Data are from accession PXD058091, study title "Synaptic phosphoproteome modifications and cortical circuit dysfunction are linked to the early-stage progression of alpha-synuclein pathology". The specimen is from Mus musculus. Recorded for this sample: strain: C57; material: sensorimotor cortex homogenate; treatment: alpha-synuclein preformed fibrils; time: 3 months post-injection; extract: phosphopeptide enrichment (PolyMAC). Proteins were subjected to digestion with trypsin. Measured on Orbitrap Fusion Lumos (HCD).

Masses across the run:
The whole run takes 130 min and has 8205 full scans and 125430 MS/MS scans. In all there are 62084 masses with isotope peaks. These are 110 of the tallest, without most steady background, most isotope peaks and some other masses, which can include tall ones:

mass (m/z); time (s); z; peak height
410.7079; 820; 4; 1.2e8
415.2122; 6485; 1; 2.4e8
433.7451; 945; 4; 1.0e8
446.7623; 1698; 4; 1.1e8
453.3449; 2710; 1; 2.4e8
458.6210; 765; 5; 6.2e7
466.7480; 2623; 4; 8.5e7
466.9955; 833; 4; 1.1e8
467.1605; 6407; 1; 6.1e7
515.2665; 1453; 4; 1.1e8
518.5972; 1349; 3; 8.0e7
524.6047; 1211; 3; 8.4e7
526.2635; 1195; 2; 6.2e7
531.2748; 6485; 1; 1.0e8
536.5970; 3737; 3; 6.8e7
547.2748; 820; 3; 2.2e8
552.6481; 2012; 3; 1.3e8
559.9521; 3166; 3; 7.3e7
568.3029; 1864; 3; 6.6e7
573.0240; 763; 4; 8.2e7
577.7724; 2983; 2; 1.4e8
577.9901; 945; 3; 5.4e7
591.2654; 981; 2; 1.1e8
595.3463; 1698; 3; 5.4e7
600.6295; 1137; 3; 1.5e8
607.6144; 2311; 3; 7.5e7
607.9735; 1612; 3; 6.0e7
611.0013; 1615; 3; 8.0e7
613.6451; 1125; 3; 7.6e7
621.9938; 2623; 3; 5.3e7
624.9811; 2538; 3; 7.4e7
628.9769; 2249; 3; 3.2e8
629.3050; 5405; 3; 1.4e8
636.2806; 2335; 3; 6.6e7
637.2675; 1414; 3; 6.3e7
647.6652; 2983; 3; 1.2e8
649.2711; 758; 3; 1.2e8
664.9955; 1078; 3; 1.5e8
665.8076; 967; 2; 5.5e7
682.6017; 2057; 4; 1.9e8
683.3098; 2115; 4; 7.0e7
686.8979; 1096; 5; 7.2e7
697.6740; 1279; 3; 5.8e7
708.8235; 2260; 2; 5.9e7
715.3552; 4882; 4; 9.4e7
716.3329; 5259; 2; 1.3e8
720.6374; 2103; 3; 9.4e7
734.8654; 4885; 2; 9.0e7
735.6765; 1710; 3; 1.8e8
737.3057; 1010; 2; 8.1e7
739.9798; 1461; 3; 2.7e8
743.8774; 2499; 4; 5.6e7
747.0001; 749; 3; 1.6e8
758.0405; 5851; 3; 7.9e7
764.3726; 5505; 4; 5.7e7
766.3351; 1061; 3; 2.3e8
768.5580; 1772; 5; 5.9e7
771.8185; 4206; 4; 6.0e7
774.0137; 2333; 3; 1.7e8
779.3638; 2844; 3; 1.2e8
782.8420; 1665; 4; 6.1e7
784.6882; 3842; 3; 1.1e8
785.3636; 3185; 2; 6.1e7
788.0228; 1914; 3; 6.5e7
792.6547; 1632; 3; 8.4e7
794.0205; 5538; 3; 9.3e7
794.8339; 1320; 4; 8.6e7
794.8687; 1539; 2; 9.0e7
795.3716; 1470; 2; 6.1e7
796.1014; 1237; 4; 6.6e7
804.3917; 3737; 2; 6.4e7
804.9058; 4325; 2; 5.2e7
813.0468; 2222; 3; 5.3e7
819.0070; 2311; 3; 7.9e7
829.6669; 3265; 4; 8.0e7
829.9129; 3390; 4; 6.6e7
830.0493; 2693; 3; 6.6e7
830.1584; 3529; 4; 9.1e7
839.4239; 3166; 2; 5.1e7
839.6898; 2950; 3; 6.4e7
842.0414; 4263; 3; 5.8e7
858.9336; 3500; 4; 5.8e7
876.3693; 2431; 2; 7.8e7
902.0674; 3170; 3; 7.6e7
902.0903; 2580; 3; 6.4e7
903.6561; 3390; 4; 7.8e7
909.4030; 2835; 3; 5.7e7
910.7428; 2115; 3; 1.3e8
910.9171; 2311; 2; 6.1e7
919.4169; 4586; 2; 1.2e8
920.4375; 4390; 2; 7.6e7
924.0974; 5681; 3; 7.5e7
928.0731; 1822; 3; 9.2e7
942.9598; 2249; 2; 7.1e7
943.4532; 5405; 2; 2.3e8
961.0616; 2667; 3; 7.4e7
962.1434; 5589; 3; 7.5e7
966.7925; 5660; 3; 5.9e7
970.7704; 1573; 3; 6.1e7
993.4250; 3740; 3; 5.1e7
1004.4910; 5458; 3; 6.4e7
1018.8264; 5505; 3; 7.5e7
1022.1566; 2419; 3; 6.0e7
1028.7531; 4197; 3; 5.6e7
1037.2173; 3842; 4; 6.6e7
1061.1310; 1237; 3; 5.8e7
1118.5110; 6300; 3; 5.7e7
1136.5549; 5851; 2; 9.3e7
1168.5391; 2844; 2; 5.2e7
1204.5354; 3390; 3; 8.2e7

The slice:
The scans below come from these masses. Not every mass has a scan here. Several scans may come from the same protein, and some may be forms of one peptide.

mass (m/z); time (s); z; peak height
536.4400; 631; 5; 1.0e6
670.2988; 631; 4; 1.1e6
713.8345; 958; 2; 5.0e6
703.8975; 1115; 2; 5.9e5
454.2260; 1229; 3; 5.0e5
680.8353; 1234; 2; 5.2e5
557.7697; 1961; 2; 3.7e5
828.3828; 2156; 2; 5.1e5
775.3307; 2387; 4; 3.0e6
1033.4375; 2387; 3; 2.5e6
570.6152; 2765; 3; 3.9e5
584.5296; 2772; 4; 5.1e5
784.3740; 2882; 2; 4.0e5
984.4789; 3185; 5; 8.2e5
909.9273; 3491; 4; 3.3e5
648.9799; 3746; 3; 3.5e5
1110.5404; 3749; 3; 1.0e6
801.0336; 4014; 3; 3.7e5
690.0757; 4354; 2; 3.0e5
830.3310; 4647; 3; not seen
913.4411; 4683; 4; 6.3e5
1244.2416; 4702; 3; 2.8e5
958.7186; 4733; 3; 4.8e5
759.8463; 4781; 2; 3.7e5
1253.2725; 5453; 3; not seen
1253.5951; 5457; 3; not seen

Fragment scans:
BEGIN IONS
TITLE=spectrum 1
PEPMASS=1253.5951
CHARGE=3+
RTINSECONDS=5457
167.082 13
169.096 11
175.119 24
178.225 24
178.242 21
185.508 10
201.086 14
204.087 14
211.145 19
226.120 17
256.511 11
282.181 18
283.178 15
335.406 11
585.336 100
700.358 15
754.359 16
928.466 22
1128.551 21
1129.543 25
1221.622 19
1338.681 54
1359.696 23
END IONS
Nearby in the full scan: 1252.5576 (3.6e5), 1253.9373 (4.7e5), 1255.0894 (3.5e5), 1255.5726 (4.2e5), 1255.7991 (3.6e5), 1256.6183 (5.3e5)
Ion assignments: 175.119 = y1 +R | 585.336 = y5 | 700.358 = y6 +D | 928.466 = y8 +DI | 1128.551 = y10 +AE | 1338.681 = y12 +PL | 201.086 = b2 +AE | 169.096 = int AP | 211.145 = int PL | 226.120 = int PAG | 282.181 = int PLA
Matches:
#1 AEPT[+79.9663]PLASSAPPAGSLYSSPVN[+0.9840]SSAPLAEDIDPELAR (very low, 20%)
#2 AEPTPLASSAPPAGSLYSS[+79.9663]PVNSSAPLAEDIDPELAR via the M+1 peak (very low, 10%)
#3 AEPT[+79.9663]PLASSAPPAGSLYSSPVNSSAPLAEDIDPELAR via the M+1 peak (very low, 5%)
Protein: Hepatocyte growth factor-regulated tyrosine kinase substrate (Hgs, Q99LI8), if the peptide is right

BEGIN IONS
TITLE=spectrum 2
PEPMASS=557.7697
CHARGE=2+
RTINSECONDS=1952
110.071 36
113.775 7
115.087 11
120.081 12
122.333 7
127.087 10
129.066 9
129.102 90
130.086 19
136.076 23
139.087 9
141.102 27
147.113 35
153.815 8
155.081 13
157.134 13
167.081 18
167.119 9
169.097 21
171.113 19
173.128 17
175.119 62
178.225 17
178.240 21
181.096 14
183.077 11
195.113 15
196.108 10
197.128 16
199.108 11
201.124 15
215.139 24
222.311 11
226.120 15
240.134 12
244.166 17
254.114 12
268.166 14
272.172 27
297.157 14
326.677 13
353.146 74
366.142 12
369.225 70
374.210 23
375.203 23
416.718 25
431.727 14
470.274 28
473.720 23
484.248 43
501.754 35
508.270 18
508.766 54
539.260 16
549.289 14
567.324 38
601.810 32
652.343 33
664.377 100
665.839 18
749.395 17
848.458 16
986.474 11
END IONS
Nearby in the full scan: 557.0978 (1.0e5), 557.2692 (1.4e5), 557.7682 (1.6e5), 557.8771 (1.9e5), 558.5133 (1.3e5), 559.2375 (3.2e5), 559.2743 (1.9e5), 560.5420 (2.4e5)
Ion assignments: 175.119 = y1 +R | 272.172 = y2 +P | 369.225 = y3 +P | 484.248 = y4 +D | 652.343 = y6 +PA | 326.677 = y6²⁺ | 749.395 = y7 +P | 375.203 = y7²⁺ | 366.142 = b3 +ALT[+79.9663] | 416.718 = y8-H3PO4²⁺ | 167.119 = b2-H2O | 268.166 = b3-H3PO4 | 157.134 = a2
Matches:
#1 ALT[+79.9663]PPADPPR (very high, 99%)
Protein: PDZ and LIM domain protein 7 (Pdlim7, Q3TJD7)

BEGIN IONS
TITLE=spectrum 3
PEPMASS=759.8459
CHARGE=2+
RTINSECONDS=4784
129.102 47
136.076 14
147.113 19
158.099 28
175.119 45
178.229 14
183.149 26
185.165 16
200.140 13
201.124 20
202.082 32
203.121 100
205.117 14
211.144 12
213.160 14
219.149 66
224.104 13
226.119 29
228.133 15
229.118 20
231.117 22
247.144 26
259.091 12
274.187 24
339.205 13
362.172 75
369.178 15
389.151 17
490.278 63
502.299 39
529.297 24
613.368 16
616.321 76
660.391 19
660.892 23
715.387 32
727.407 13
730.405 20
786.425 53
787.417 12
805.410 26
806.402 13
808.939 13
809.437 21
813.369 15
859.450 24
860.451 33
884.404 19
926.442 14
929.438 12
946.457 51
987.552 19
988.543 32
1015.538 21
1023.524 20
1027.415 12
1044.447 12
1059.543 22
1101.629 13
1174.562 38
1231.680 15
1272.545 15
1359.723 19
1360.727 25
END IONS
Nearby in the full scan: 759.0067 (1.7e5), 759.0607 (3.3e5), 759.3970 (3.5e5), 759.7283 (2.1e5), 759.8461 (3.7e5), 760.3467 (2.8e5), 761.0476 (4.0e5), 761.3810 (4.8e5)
Ion assignments: 175.119 = y1 +R | 490.278 = y4 +PFA | 813.369 = y7 +VGS[+79.9663] | 884.404 = y8 +A | 1272.545 = y11 +DLC[+57.0215] | 247.144 = b2 +FV | 362.172 = b3 +D | 616.321 = y6-H3PO4 | 715.387 = y7-H3PO4 | 786.425 = y8-H3PO4 | 946.457 = y9-H3PO4 | 1027.415 = y9-NH3 | 1059.543 = y10-H3PO4 | 1174.562 = y11-H3PO4 | 219.149 = a2 | 228.133 = int AVG | 389.151 = int DLC[+57.0215]
Matches:
#1 FVDLC[+57.0215]AVGS[+79.9663]PFAR (very high, 99%)
Protein: Voltage-dependent N-type calcium channel subunit alpha-1B (Cacna1b, O55017)
Looks chimeric with: MVNSNLASVEELKEIDVEVR [z=3] - 231.117 = b2 | 274.187 = y2 | 502.299 = y4 | 730.405 = y6 | 859.450 = y7 | 987.552 = y8

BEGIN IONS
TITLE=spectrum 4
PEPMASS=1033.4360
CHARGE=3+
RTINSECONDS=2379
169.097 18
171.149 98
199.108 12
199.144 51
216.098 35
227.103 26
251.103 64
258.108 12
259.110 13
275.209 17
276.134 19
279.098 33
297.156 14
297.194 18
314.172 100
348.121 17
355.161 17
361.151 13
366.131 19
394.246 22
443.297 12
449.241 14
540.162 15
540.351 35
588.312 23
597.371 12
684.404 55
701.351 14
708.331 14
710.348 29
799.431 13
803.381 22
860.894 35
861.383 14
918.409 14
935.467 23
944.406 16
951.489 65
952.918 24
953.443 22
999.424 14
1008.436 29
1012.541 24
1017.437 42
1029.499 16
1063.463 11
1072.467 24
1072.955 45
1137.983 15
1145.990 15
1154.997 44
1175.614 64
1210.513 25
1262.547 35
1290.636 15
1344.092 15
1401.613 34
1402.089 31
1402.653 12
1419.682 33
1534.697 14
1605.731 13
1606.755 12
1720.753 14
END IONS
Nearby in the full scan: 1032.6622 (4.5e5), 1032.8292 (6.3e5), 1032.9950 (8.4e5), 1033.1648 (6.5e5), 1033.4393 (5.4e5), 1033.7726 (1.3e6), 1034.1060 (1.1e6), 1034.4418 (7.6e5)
Ion assignments: 275.209 = y2 +KK | 443.297 = y4 +PA | 540.351 = y5 +P | 597.371 = y6 +G | 684.404 = y7 +S | 799.431 = y8 +D | 1012.541 = y10 +GR | 1175.614 = y11 +Y | 588.312 = y11²⁺ | 1290.636 = y12 +D | 1419.682 = y13 +E | 710.348 = y13²⁺ | 1534.697 = y14 +D | 1605.731 = y15 +A | 803.381 = y15²⁺ | 1720.753 = y16 +D | 860.894 = y16²⁺ | 918.409 = y17²⁺ +D | 199.144 = b2 +VV | 314.172 = b3 +D | 1402.653 = y13-NH3 | 701.351 = y13-H2O²⁺ | 952.918 = y18-H3PO4²⁺ | 1017.437 = y19-H3PO4²⁺ | 1154.997 = y21-H3PO4²⁺ | 1262.547 = y23-H3PO4²⁺ | 1344.092 = y24-H3PO4²⁺ | 1401.613 = y25-H3PO4²⁺ | 171.149 = a2 | 169.097 = int PA | 216.098 = int SQ | 251.103 = int YS | 258.108 = int QE | 276.134 = int QF | 279.098 = int DY | 297.194 = int PAK | 348.121 = int DYS-H2O | 366.131 = int DYS | 394.246 = int PPAK
Matches:
#1 VVDYSQFQES[+79.9663]DDADEDYGRDSGPPAKK (very high, 99%)
Protein: Nuclear ubiquitous casein and cyclin-dependent kinase substrate 1 (Nucks1, Q80XU3)

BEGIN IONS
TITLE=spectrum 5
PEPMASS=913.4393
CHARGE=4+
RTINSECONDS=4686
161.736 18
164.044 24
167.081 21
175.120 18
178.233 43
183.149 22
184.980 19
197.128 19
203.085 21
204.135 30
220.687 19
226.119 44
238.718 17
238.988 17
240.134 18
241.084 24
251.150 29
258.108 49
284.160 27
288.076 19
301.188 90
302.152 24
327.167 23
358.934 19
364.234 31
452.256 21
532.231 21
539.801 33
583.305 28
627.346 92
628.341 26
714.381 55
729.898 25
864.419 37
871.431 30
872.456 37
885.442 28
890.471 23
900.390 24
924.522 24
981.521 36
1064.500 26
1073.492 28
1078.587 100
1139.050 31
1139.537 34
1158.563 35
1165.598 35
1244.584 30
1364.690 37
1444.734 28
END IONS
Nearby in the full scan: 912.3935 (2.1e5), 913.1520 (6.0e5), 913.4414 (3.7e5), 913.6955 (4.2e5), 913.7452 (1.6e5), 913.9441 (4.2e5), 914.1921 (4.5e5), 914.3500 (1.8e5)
Ion assignments: 204.135 = y2 +GK | 301.188 = y3 +P | 627.346 = y7 | 714.381 = y8 +S | 924.522 = y10 +PL | 981.521 = y11 +G | 1078.587 = y12 +P | 539.801 = y12²⁺ | 1165.598 = y13 +S | 583.305 = y13²⁺ | 729.898 = y16²⁺ +PPV | 203.085 = b2 +AM | 302.152 = b3 +V | 1073.492 = b11 | 284.160 = y3-NH3 | 197.128 = int PV | 226.119 = int PGA | 327.167 = int PGAT
Matches:
#1 AMVADNSVGDIES[+79.9663]PVTPSTPGSPPVSPGPLSPGATPGK (low, 45%)
#2 AMVADNSVGDIESPVT[+79.9663]PSTPGSPPVSPGPLSPGATPGK (very low, 15%)
#3 AMVADNSVGDIESPVTPSTPGS[+79.9663]PPVSPGPLSPGATPGK (very low, 10%)
#4 AMVADNSVGDIESPVTPST[+79.9663]PGSPPVSPGPLSPGATPGK (very low, 10%)
Positional isomers that this scan does not fully resolve.
Protein: RELT-like protein 1 (Rell1, Q8K2J7), if the peptide is right

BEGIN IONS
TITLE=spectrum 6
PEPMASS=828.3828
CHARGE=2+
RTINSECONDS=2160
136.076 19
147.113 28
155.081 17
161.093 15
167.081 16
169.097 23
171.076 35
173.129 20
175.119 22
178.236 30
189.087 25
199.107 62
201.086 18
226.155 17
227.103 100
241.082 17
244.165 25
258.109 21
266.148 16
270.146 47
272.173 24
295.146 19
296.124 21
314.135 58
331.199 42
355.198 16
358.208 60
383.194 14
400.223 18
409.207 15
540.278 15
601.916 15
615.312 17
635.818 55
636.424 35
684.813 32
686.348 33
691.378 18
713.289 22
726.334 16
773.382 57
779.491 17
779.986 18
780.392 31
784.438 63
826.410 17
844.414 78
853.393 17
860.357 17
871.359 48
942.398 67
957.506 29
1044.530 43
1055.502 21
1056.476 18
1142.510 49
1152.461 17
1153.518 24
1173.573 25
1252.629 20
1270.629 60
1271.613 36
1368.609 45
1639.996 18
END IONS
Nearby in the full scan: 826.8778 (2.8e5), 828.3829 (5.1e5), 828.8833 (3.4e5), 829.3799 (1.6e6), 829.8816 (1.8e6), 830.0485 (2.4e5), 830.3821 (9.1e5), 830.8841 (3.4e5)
Ion assignments: 147.113 = y1 +K | 331.199 = y3 +PS | 713.289 = y7 | 871.359 = y9 +SA | 942.398 = y10 +A | 1142.510 = y12 +SI | 1368.609 = y14 +PE | 684.813 = y14²⁺ | 189.087 = b2 +TS | 400.223 = y4-H3PO4 | 615.312 = y7-H3PO4 | 686.348 = y8-H3PO4 | 773.382 = y9-H3PO4 | 844.414 = y10-H3PO4 | 957.506 = y11-H3PO4 | 1044.530 = y12-H3PO4 | 1173.573 = y13-H3PO4 | 1270.629 = y14-H3PO4 | 635.818 = y14-H3PO4²⁺ | 171.076 = b2-H2O | 270.146 = b3-H2O | 161.093 = a2 | 199.107 = int PE-CO | 227.103 = int PE | 296.124 = int PES-H2O | 314.135 = int PES
Matches:
#1 TSVPESIASAGTGS[+79.9663]PSK (high, 95%)
Protein: LIM and calponin homology domains-containing protein 1 (Limch1, Q3UH68)

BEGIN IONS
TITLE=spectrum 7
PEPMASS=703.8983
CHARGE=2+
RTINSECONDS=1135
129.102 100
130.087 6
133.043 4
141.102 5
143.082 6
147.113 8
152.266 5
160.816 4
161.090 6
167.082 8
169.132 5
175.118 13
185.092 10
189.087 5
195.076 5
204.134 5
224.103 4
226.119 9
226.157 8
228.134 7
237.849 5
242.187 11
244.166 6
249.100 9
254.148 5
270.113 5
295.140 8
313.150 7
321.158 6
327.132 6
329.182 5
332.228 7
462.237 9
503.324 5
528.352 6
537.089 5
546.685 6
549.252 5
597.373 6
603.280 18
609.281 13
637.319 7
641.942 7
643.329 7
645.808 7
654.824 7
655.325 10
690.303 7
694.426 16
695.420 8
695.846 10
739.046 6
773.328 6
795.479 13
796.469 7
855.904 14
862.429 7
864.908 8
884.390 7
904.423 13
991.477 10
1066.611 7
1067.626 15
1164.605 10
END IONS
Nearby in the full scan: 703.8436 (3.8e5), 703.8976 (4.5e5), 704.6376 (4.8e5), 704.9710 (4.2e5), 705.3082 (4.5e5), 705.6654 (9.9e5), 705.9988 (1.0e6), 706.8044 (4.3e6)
Ion assignments: 147.113 = y1 +K | 204.134 = y2 +G | 332.228 = y3 +K | 528.352 = y5 +PV | 1164.605 = y11 | 242.187 = b2 +LK | 129.102 = y1-H2O | 130.087 = y1-NH3 | 597.373 = y6-H3PO4 | 795.479 = y8-H3PO4
Matches:
#1 LKATVTPS[+79.9663]PVKGK via the M+1 peak (moderate, 75%)
Protein: Nuclear ubiquitous casein and cyclin-dependent kinase substrate 1 (Nucks1, Q80XU3), if the peptide is right

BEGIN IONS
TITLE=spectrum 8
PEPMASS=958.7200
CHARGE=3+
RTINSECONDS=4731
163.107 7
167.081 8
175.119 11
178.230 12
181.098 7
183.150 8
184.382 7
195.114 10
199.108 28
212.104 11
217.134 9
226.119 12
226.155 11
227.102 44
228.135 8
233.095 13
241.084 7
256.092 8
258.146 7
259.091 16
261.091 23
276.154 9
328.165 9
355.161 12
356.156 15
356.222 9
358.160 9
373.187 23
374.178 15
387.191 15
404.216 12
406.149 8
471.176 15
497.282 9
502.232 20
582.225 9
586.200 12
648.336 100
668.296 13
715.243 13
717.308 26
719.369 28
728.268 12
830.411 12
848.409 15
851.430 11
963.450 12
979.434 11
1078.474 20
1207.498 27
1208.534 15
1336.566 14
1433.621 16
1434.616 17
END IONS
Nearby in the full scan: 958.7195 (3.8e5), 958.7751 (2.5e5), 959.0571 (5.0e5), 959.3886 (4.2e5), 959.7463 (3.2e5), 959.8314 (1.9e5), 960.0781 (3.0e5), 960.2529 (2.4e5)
Ion assignments: 276.154 = y2 +EK | 404.216 = y3 +Q | 648.336 = y5 +PF | 719.369 = y6 +A | 848.409 = y7 +E | 963.450 = y8 +D | 1078.474 = y9 +D | 1207.498 = y10 +E | 1336.566 = y11 +E | 1433.621 = y12 +P | 717.308 = y12²⁺ | 261.091 = b2 +EM | 374.178 = b3 +L | 830.411 = b7 | 258.146 = y2-H2O | 387.191 = y3-NH3 | 233.095 = a2 | 199.108 = int EP-CO | 227.102 = int EP | 241.084 = int EE-H2O | 259.091 = int EE | 356.222 = int LLE | 358.160 = int LED | 373.187 = int PFQ | 471.176 = int PEED | 502.232 = int PFQE | 586.200 = int PEEDD | 715.243 = int PEEDDE | 1434.616 = y12 iso1
Matches:
#1 EMLLEDVGS[+79.9663]EEEPEEDDEAPFQEK (very high, 99%)
Protein: Nuclear ubiquitous casein and cyclin-dependent kinase substrate 1 (Nucks1, Q80XU3)

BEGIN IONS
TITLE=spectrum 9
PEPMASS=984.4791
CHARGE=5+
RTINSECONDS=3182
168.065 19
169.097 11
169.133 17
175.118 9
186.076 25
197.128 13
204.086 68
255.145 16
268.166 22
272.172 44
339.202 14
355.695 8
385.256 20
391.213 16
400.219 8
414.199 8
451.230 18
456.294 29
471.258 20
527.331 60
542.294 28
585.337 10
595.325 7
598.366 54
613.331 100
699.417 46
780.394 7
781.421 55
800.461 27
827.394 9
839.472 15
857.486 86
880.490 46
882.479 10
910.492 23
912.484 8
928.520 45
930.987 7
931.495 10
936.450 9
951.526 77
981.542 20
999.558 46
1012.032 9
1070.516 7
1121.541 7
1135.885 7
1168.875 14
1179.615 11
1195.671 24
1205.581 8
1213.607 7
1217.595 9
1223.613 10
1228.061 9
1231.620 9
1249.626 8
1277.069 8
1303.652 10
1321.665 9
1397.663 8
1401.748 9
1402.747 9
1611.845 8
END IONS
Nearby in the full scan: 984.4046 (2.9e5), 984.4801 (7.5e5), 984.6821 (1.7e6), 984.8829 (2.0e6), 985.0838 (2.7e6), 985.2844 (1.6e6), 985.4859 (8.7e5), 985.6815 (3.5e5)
Ion assignments: none
Matches: not identified

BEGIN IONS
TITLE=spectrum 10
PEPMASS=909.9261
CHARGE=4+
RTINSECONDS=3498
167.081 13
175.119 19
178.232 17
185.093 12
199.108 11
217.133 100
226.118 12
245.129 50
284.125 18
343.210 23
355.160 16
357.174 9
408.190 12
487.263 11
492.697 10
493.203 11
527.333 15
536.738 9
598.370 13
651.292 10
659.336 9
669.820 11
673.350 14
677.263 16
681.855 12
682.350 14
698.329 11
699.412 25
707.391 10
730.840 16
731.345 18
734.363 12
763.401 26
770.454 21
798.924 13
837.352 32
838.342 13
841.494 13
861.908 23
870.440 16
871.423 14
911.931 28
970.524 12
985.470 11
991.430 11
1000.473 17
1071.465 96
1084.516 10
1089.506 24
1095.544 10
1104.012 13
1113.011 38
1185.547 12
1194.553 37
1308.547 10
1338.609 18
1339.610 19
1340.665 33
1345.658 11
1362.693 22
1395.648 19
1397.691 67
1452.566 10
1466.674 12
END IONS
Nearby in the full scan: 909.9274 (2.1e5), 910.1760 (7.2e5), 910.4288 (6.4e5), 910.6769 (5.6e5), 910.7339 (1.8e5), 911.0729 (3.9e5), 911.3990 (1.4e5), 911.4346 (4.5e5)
Ion assignments: 175.119 = y1 +R | 651.292 = y6 | 837.352 = y8 +GE | 1071.465 = y10 +PH | 1338.609 = y13 +PGL | 669.820 = y13²⁺ | 1395.648 = y14 +G | 698.329 = y14²⁺ | 1466.674 = y15 +A | 911.931 = y19²⁺ | 1339.610 = y28²⁺ | 677.263 = b5 | 1345.658 = b12 | 730.840 = b13²⁺ +D | 707.391 = b6-H3PO4 | 1362.693 = b13-H3PO4 | 681.855 = b13-H3PO4²⁺ | 991.430 = b19-NH3²⁺ | 1113.011 = b22-NH3²⁺ | 226.118 = int GAP | 284.125 = int PEG | 355.160 = int PEGA | 357.174 = int APST | 731.345 = b13²⁺ iso1
Matches:
#1 [-17.0265]-QRS[+79.9663]LEKGPSLSVDPEGAPSTAAGPGLPHGEGSTAC[+57.0215]R (moderate, 75%)
#2 [-17.0265]-QRSLEKGPS[+79.9663]LSVDPEGAPSTAAGPGLPHGEGSTAC[+57.0215]R (very low, 10%)
#3 [-17.0265]-QRSLEKGPSLS[+79.9663]VDPEGAPSTAAGPGLPHGEGSTAC[+57.0215]R (very low, 5%)
Positional isomers that this scan does not fully resolve.
Protein: Voltage-dependent N-type calcium channel subunit alpha-1B (Cacna1b, O55017)

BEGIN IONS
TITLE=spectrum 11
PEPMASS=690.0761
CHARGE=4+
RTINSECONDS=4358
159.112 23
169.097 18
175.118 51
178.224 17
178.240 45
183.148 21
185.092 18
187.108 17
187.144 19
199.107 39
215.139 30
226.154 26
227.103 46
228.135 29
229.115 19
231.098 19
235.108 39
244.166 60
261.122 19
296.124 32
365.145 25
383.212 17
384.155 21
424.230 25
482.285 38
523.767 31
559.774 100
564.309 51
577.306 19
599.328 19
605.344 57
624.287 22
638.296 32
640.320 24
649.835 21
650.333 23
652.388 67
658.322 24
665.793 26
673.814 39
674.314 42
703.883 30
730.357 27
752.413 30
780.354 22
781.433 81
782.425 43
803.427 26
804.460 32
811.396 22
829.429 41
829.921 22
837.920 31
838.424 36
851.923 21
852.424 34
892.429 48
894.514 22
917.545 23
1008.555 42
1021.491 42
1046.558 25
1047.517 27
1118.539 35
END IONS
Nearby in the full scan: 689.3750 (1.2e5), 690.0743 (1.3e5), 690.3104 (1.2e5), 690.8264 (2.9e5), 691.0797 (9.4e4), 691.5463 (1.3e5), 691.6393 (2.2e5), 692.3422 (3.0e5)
Ion assignments: 175.118 = y1 +R | 383.212 = y3 +AH | 482.285 = y4 +V | 652.388 = y6 +GL | 781.433 = y7 +E | 894.514 = y8 +L | 1008.555 = y9 +N | 231.098 = b2 +ET
Matches:
#1 ETTSDPSRT[+79.9663]PEEEPLNLEGLVAHR (very low, 35%)
#2 ETTS[+79.9663]DPSRTPEEEPLNLEGLVAHR (very low, 20%)
#3 ETTSDPS[+79.9663]RTPEEEPLNLEGLVAHR (very low, 20%)
#4 ETT[+79.9663]SDPSRTPEEEPLNLEGLVAHR (very low, 15%)
Positional isomers that this scan does not fully resolve.
Protein: Tensin-1 (Tns1, E9Q0S6)

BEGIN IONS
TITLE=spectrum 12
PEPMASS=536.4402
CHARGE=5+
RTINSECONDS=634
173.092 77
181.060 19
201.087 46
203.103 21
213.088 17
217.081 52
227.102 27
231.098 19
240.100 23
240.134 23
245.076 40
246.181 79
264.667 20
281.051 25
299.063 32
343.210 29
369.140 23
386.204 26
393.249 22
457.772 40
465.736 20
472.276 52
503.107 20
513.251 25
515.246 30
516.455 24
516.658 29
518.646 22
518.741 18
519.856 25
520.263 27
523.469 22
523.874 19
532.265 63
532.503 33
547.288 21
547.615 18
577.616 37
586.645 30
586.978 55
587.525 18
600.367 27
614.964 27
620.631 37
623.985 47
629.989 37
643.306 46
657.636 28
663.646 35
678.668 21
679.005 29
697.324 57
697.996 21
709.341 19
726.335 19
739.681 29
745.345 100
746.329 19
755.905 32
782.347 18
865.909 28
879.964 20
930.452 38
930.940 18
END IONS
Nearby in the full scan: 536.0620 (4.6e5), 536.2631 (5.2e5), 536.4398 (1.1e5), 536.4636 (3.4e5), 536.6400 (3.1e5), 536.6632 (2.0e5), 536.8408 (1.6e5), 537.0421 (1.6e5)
Ion assignments: 343.210 = y3 +PAR | 264.667 = y5²⁺ +GK | 930.452 = y9 | 465.736 = y9²⁺ | 709.341 = y13²⁺ | 865.909 = y17²⁺ | 577.616 = y17³⁺ | 620.631 = y18³⁺ +E | 663.646 = y19³⁺ +E | 697.324 = y20³⁺ +T | 726.335 = y21³⁺ +S | 745.345 = y22³⁺ +G | 201.087 = b2 +AE | 643.306 = y12-NH3²⁺ | 173.092 = a2 | 386.204 = int AEGK
Matches:
#1 AEDEGSTEEGGKADEDKSDAEGKPAR (high, 90%)
Protein: Transcription elongation factor A protein-like 5 (Tceal5, Q8CCT4)

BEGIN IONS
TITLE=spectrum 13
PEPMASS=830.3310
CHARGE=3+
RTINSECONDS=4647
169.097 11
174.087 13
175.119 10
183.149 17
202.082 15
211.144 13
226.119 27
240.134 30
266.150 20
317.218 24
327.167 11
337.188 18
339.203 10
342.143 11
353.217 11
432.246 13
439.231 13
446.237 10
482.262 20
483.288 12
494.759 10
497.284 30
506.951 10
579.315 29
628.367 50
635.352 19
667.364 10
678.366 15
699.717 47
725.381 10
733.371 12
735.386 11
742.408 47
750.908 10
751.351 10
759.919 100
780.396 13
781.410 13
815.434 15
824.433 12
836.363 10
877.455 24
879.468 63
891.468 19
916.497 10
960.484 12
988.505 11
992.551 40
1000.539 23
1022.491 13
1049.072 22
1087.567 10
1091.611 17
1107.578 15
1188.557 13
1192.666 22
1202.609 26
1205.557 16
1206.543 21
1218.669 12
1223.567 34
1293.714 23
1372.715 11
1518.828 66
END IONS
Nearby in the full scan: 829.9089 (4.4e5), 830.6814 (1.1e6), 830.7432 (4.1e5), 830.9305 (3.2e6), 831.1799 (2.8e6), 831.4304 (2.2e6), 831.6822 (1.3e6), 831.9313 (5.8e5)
Ion assignments: none
Matches: unassigned

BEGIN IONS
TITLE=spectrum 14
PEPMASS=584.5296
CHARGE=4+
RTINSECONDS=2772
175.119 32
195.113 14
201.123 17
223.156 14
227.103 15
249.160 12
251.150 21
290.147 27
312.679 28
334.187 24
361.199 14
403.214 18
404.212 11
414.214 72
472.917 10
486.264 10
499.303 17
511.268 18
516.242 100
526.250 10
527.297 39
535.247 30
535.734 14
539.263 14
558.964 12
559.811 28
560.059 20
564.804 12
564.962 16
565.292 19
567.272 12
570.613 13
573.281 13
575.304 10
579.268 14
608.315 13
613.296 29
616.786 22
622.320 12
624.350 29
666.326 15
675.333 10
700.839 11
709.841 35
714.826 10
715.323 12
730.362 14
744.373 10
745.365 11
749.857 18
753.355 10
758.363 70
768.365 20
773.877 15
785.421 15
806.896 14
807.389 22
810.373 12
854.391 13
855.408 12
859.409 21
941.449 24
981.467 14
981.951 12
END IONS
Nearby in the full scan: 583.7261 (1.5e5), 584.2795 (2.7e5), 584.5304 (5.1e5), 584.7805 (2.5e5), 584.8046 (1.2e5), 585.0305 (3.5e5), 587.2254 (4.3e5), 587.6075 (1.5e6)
Ion assignments: 175.119 = y1 +R | 290.147 = y2 +D | 516.242 = y4 +PE | 613.296 = y5 +P | 414.214 = b3 +LYH | 527.297 = b4 +L | 624.350 = b5 +P | 312.679 = b5²⁺ | 753.355 = y7-H3PO4 | 854.391 = y8-H3PO4 | 616.786 = y12-H3PO4²⁺ | 666.326 = y13-H3PO4²⁺ | 709.841 = y14-H3PO4²⁺ | 758.363 = y15-H3PO4²⁺ | 806.896 = y16-H3PO4²⁺ | 855.408 = y17-H3PO4²⁺ | 249.160 = a2 | 499.303 = a4 | 195.113 = int PP | 223.156 = int HL-CO | 227.103 = int PE | 251.150 = int HL | 511.268 = int YHLP
Matches:
#1 LYHLPPPSVGPHSTAS[+79.9663]PPEDR via the M+1 peak (high, 95%)
Protein: Neuron navigator 1 (Nav1, Q8CH77)

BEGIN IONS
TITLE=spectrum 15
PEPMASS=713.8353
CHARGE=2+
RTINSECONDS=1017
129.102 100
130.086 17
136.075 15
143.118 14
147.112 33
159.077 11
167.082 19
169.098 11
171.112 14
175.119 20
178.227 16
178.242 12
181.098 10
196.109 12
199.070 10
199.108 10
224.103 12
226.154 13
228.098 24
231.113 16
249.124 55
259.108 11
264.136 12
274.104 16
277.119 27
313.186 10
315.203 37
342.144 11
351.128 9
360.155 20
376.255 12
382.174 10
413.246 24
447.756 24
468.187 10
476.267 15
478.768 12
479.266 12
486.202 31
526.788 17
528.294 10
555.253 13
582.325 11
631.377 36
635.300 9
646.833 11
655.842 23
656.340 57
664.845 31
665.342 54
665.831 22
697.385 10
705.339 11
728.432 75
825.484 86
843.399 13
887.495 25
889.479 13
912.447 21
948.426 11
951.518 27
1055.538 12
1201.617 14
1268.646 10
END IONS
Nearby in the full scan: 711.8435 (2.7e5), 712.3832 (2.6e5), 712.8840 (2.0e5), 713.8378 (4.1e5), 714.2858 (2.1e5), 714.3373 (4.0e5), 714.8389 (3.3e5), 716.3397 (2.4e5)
Ion assignments: 147.112 = y1 +K | 376.255 = y3 +TK | 631.377 = y6 +PSA | 728.432 = y7 +P | 825.484 = y8 +P | 413.246 = y8²⁺ | 277.119 = b2 +EF | 129.102 = y1-H2O | 130.086 = y1-NH3 | 447.756 = y9-H3PO4²⁺ | 951.518 = y10-H3PO4 | 476.267 = y10-H3PO4²⁺ | 526.788 = y11-H3PO4²⁺ | 259.108 = b2-H2O | 360.155 = b3-H2O | 249.124 = a2 | 664.845 = parent-H3PO4²⁺ | 582.325 = int PPSATK
Matches:
#1 EFTGS[+79.9663]PPPSATKK (very high, 99%)
Protein: TBC1 domain family member 5 (Tbc1d5, Q80XQ2)

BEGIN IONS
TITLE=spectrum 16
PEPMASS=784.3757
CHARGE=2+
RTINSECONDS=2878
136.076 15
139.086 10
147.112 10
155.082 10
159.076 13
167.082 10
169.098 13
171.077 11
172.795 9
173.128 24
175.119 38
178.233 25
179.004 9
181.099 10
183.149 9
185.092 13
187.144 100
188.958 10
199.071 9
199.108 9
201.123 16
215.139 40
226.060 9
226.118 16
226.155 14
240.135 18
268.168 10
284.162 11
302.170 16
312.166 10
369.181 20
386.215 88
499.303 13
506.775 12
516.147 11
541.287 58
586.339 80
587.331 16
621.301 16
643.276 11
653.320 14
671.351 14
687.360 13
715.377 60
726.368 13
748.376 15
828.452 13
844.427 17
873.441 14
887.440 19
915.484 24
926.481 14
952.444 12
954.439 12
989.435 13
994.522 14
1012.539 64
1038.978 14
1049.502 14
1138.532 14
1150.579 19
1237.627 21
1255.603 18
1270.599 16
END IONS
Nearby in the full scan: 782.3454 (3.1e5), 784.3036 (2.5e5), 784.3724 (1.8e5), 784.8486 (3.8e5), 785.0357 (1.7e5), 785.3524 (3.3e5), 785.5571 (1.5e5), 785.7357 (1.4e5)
Ion assignments: 175.119 = y1 +R | 386.215 = y4 +PGG | 499.303 = y5 +L | 586.339 = y6 +S | 715.377 = y7 +E | 828.452 = y8 +I | 915.484 = y9 +S | 1012.539 = y10 +P | 506.775 = y10²⁺ | 215.139 = b2 +TI | 302.170 = b3 +S | 369.181 = y4-NH3 | 994.522 = y10-H2O | 541.287 = y11-H3PO4²⁺ | 1255.603 = y13-H3PO4 | 284.162 = b3-H2O | 187.144 = a2 | 155.082 = int PG | 167.082 = int PS-H2O | 173.128 = int IS-CO | 185.092 = int PS | 201.123 = int IS
Matches:
#1 TISSS[+79.9663]PSIESLPGGR (high, 90%)
#2 TISS[+79.9663]SPSIESLPGGR (very low, 5%)
Positional isomers that this scan does not fully resolve.
Protein: TBC1 domain family member 5 (Tbc1d5, Q80XQ2)

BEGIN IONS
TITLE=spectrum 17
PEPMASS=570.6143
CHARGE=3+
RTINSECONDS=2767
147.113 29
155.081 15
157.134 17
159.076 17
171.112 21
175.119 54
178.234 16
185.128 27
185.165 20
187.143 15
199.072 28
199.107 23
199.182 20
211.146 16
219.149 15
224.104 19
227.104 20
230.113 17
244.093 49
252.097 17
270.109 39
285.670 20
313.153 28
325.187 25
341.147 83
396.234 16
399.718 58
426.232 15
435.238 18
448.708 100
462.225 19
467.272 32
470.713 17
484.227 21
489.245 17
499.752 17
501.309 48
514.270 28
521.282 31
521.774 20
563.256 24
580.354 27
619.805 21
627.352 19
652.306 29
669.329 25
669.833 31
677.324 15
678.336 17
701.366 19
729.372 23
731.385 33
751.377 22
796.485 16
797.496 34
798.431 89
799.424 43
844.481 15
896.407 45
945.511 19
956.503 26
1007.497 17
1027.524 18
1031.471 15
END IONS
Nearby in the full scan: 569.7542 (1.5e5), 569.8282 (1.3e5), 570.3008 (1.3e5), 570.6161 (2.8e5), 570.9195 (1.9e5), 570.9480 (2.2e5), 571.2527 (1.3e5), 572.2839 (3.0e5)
Ion assignments: 175.119 = y1 +R | 501.309 = y4 +PTK | 896.407 = y7 +PMS[+79.9663] | 448.708 = y7²⁺ | 484.227 = y8²⁺ +A | 563.256 = y10²⁺ +AS | 619.805 = y11²⁺ +L | 285.670 = y5-H3PO4²⁺ | 701.366 = y6-H3PO4 | 798.431 = y7-H3PO4 | 399.718 = y7-H3PO4²⁺ | 435.238 = y8-H3PO4²⁺ | 956.503 = y9-H3PO4 | 1027.524 = y10-H3PO4 | 514.270 = y10-H3PO4²⁺ | 627.352 = y12-H3PO4²⁺ | 199.072 = b2-H2O | 270.109 = b3-H2O | 341.147 = b4-H2O | 157.134 = int AL-CO | 159.076 = int SA | 171.112 = int PT-CO | 185.128 = int AL | 199.107 = int PT | 230.113 = int SAA
Matches:
#1 ESAALLASAPMS[+79.9663]PTKR (very high, 99%)
Protein: Sodium channel modifier 1 (Scnm1, Q8K136)

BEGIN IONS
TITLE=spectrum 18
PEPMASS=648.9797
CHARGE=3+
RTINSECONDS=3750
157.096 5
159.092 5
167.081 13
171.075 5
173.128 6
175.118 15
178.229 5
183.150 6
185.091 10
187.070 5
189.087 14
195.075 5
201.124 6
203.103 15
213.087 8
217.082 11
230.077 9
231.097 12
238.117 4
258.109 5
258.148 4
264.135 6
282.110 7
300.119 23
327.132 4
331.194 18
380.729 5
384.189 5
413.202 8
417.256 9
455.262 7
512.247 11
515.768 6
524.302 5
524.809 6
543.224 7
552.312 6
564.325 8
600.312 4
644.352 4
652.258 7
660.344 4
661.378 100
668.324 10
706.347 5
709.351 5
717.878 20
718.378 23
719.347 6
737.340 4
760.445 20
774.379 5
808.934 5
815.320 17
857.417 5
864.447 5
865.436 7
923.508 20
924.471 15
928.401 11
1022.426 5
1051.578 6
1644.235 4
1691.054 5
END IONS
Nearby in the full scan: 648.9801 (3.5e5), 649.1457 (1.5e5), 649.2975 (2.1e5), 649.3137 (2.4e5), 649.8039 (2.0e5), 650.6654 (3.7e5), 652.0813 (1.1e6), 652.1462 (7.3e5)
Ion assignments: 175.118 = y1 +R | 417.256 = y4 +GGK | 564.325 = y5 +F | 661.378 = y6 +P | 331.194 = y6²⁺ | 760.445 = y7 +V | 380.729 = y7²⁺ | 923.508 = y8 +Y | 1051.578 = y9 +Q | 717.878 = y13²⁺ | 231.097 = b2 +TE | 1022.426 = b9 | 644.352 = y6-NH3 | 660.344 = y12-H2O²⁺ | 808.934 = y15-H3PO4²⁺ | 213.087 = b2-H2O | 300.119 = b3-H3PO4 | 413.202 = b4-H3PO4 | 668.324 = b7-H3PO4 | 203.103 = a2 | 157.096 = int PS-CO | 167.081 = int PS-H2O | 185.091 = int PS | 384.189 = int PSAQ | 512.247 = int PSAQQ | 718.378 = y13²⁺ iso1
Matches:
#1 TES[+79.9663]LPSAQQYVPFGGKR (high, 95%)
Protein: Rho guanine nucleotide exchange factor TIAM1 (Tiam1, Q60610)

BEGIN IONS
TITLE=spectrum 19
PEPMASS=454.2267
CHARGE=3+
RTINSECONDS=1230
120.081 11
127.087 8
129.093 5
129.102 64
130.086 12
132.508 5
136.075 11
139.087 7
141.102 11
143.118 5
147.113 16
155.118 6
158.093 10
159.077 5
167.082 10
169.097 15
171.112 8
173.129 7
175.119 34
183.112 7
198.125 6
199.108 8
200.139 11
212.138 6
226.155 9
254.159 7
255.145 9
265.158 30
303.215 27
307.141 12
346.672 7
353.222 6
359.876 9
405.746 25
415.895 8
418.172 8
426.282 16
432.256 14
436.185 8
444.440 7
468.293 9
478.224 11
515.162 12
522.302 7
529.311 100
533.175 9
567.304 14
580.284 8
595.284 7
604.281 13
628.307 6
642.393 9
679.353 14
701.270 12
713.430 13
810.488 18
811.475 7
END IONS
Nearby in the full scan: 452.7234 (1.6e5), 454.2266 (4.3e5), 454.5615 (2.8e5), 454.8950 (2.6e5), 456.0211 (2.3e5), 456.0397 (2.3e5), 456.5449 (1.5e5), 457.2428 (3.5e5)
Ion assignments: 175.119 = y1 +R | 303.215 = y2 +K | 432.256 = y3 +E | 529.311 = y4 +P | 265.158 = y4²⁺ | 642.393 = y5 +L | 713.430 = y6 +A | 810.488 = y7 +P | 405.746 = y7²⁺ | 533.175 = b5-H2O | 701.270 = b7-H2O | 158.093 = a2
Matches:
#1 QGS[+79.9663]PTPALPEKR (high, 90%)
#2 QGSPT[+79.9663]PALPEKR (very low, 10%)
Positional isomers that this scan does not fully resolve.
Protein: Tensin-1 (Tns1, E9Q0S6)

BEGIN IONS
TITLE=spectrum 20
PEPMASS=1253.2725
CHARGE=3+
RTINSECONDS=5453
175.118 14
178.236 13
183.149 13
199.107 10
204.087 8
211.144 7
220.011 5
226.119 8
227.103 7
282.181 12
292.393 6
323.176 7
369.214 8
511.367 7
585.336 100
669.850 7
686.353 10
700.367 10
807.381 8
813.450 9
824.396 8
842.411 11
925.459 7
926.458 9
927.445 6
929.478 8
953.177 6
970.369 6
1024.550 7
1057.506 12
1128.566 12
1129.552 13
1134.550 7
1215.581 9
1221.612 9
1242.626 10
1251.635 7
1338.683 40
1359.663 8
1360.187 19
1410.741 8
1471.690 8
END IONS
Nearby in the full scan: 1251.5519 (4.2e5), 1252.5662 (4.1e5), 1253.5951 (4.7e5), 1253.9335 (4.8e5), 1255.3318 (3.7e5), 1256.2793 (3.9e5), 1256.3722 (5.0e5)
Ion assignments: 175.118 = y1 +R | 585.336 = y5 | 700.367 = y6 +D | 813.450 = y7 +I | 1057.506 = y9 +ED | 1128.566 = y10 +A | 1338.683 = y12 +PL | 669.850 = y12²⁺ | 925.459 = b10 | 1359.663 = y26-H2O²⁺ | 183.149 = int PL-CO | 199.107 = int PT | 211.144 = int PL | 226.119 = int PAG | 227.103 = int EP | 282.181 = int PLA | 369.214 = int PLAS
Matches:
#1 AEPTPLASSAPPAGSLYSS[+79.9663]PVNSSAPLAEDIDPELAR (very low, 20%)
#2 AEPTPLASSAPPAGSLYSSPVNS[+79.9663]SAPLAEDIDPELAR (very low, 10%)
#3 AEPTPLASSAPPAGSLY[+79.9663]SSPVNSSAPLAEDIDPELAR (very low, 10%)
#4 AEPTPLASSAPPAGSLYSSPVNSS[+79.9663]APLAEDIDPELAR (very low, 5%)
Positional isomers that this scan does not fully resolve.
Protein: Hepatocyte growth factor-regulated tyrosine kinase substrate (Hgs, Q99LI8), if the peptide is right

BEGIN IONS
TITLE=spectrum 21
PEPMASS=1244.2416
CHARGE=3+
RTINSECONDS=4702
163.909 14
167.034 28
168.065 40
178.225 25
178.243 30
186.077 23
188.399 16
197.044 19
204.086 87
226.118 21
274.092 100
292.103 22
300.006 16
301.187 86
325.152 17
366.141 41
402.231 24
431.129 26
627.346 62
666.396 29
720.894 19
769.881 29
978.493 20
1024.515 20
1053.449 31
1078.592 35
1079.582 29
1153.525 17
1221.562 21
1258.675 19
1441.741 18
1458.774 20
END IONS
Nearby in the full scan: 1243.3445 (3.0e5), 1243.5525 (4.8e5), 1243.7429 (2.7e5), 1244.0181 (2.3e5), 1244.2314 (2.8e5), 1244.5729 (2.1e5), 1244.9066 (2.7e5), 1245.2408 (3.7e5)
Ion assignments: 301.187 = y3 +PGK | 402.231 = y4 +T | 627.346 = y7 +PGA | 1078.592 = y12 | 769.881 = y16²⁺ | 720.894 = y16-H3PO4²⁺ | 226.118 = int PGA
Matches:
#1 AMVADNSVGDIES[+79.9663]PVTPSTPGSPPVS[+79.9663]PGPLSPGATPGK (very low, 15%)
#2 AMVADNSVGDIESPVT[+79.9663]PSTPGSPPVS[+79.9663]PGPLSPGATPGK (very low, 15%)
#3 AMVADNSVGDIESPVTPST[+79.9663]PGSPPVS[+79.9663]PGPLSPGATPGK (very low, 10%)
#4 AMVADNS[+79.9663]VGDIESPVTPSTPGSPPVS[+79.9663]PGPLSPGATPGK (very low, 10%)
Positional isomers that this scan does not fully resolve.
Protein: RELT-like protein 1 (Rell1, Q8K2J7), if the peptide is right

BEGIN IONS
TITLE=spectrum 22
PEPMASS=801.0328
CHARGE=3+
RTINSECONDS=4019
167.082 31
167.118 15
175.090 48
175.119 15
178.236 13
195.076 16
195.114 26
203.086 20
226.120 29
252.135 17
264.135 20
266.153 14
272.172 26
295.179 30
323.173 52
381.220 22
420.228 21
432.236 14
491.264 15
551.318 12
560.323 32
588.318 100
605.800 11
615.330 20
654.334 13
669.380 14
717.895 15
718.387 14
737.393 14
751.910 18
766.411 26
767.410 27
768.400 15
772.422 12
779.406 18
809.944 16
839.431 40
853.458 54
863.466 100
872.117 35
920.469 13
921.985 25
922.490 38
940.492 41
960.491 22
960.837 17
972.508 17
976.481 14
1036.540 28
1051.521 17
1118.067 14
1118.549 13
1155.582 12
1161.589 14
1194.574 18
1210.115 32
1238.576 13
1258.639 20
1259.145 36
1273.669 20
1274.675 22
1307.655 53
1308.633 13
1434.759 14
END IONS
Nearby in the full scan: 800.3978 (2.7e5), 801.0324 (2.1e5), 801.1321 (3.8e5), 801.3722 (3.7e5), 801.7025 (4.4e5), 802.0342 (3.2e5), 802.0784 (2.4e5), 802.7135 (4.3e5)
Ion assignments: 381.220 = y3 +SFK | 551.318 = y5 +GL | 766.411 = y7 +SQ | 863.466 = y8 +P | 432.236 = y8²⁺ | 203.086 = b2 +AM | 175.090 = a2
Matches:
#1 AMFDYDKSKDS[+79.9663]GLPSQGLSFK (low, 45%)
#2 AMFDY[+79.9663]DKSKDSGLPSQGLSFK (very low, 25%)
#3 AMFDYDKS[+79.9663]KDSGLPSQGLSFK (very low, 20%)
Positional isomers that this scan does not fully resolve.
Protein: Disks large homolog 2 (Dlg2, Q91XM9)

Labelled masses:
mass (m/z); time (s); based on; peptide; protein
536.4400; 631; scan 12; AEDEGSTEEGGKADEDKSDAEGKPAR; Tceal5
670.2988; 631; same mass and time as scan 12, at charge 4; AEDEGSTEEGGKADEDKSDAEGKPAR; Tceal5
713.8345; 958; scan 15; EFTGS[+79.9663]PPPSATKK; Tbc1d5
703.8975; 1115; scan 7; LKATVTPS[+79.9663]PVKGK via the M+1 peak (uncertain); Nucks1, if the peptide is right
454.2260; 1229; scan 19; QGS[+79.9663]PTPALPEKR (site uncertain); Tns1
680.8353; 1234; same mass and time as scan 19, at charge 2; QGS[+79.9663]PTPALPEKR (site uncertain); Tns1
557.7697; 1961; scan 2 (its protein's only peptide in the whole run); ALT[+79.9663]PPADPPR; Pdlim7 (rests on one peptide)
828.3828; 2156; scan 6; TSVPESIASAGTGS[+79.9663]PSK; Limch1
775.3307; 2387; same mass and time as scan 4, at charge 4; VVDYSQFQES[+79.9663]DDADEDYGRDSGPPAKK; Nucks1
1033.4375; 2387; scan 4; VVDYSQFQES[+79.9663]DDADEDYGRDSGPPAKK; Nucks1
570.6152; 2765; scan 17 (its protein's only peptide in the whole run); ESAALLASAPMS[+79.9663]PTKR; Scnm1 (rests on one peptide)
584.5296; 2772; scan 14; LYHLPPPSVGPHSTAS[+79.9663]PPEDR via the M+1 peak; Nav1
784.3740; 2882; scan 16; TISSS[+79.9663]PSIESLPGGR (site uncertain); Tbc1d5
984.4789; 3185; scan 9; not assigned; -
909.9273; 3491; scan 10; [-17.0265]-QRS[+79.9663]LEKGPSLSVDPEGAPSTAAGPGLPHGEGSTAC[+57.0215]R (site uncertain); Cacna1b
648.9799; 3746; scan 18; TES[+79.9663]LPSAQQYVPFGGKR; Tiam1
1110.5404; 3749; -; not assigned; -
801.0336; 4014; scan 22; AMFDYDKSKDS[+79.9663]GLPSQGLSFK (site uncertain); Dlg2
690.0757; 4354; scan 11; ETTSDPSRT[+79.9663]PEEEPLNLEGLVAHR (site uncertain); Tns1
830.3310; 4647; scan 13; not assigned; -
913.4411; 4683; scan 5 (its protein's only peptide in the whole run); AMVADNSVGDIES[+79.9663]PVTPSTPGSPPVSPGPLSPGATPGK (only a guess); Rell1, if the peptide is right (rests on one peptide)
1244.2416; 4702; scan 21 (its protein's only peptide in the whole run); AMVADNSVGDIES[+79.9663]PVTPSTPGSPPVS[+79.9663]PGPLSPGATPGK (only a guess); Rell1, if the peptide is right (rests on one peptide)
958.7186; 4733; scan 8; EMLLEDVGS[+79.9663]EEEPEEDDEAPFQEK; Nucks1
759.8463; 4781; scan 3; FVDLC[+57.0215]AVGS[+79.9663]PFAR; Cacna1b
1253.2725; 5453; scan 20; AEPTPLASSAPPAGSLYSS[+79.9663]PVNSSAPLAEDIDPELAR (only a guess); Hgs, if the peptide is right
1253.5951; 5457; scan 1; AEPT[+79.9663]PLASSAPPAGSLYSSPVN[+0.9840]SSAPLAEDIDPELAR (only a guess); Hgs, if the peptide is right

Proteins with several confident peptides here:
- Scans 3 and 10: 2 peptides of Voltage-dependent N-type calcium channel subunit alpha-1B (Cacna1b, O55017). These scans cover residues 438-450 and 2054-2089 of its 2327 residues.
- Scans 4 and 8: 2 peptides of Nuclear ubiquitous casein and cyclin-dependent kinase substrate 1 (Nucks1, Q80XU3). These scans cover residues 10-36 and 105-128 of its 234 residues. Scan 7 may belong here too.
- Scans 11 and 19: 2 peptides of Tensin-1 (Tns1, E9Q0S6). These scans cover residues 1007-1030 and 1533-1544 of its 1888 residues.
- Scans 15 and 16: 2 peptides of TBC1 domain family member 5 (Tbc1d5, Q80XQ2). These scans cover residues 559-586 of its 815 residues.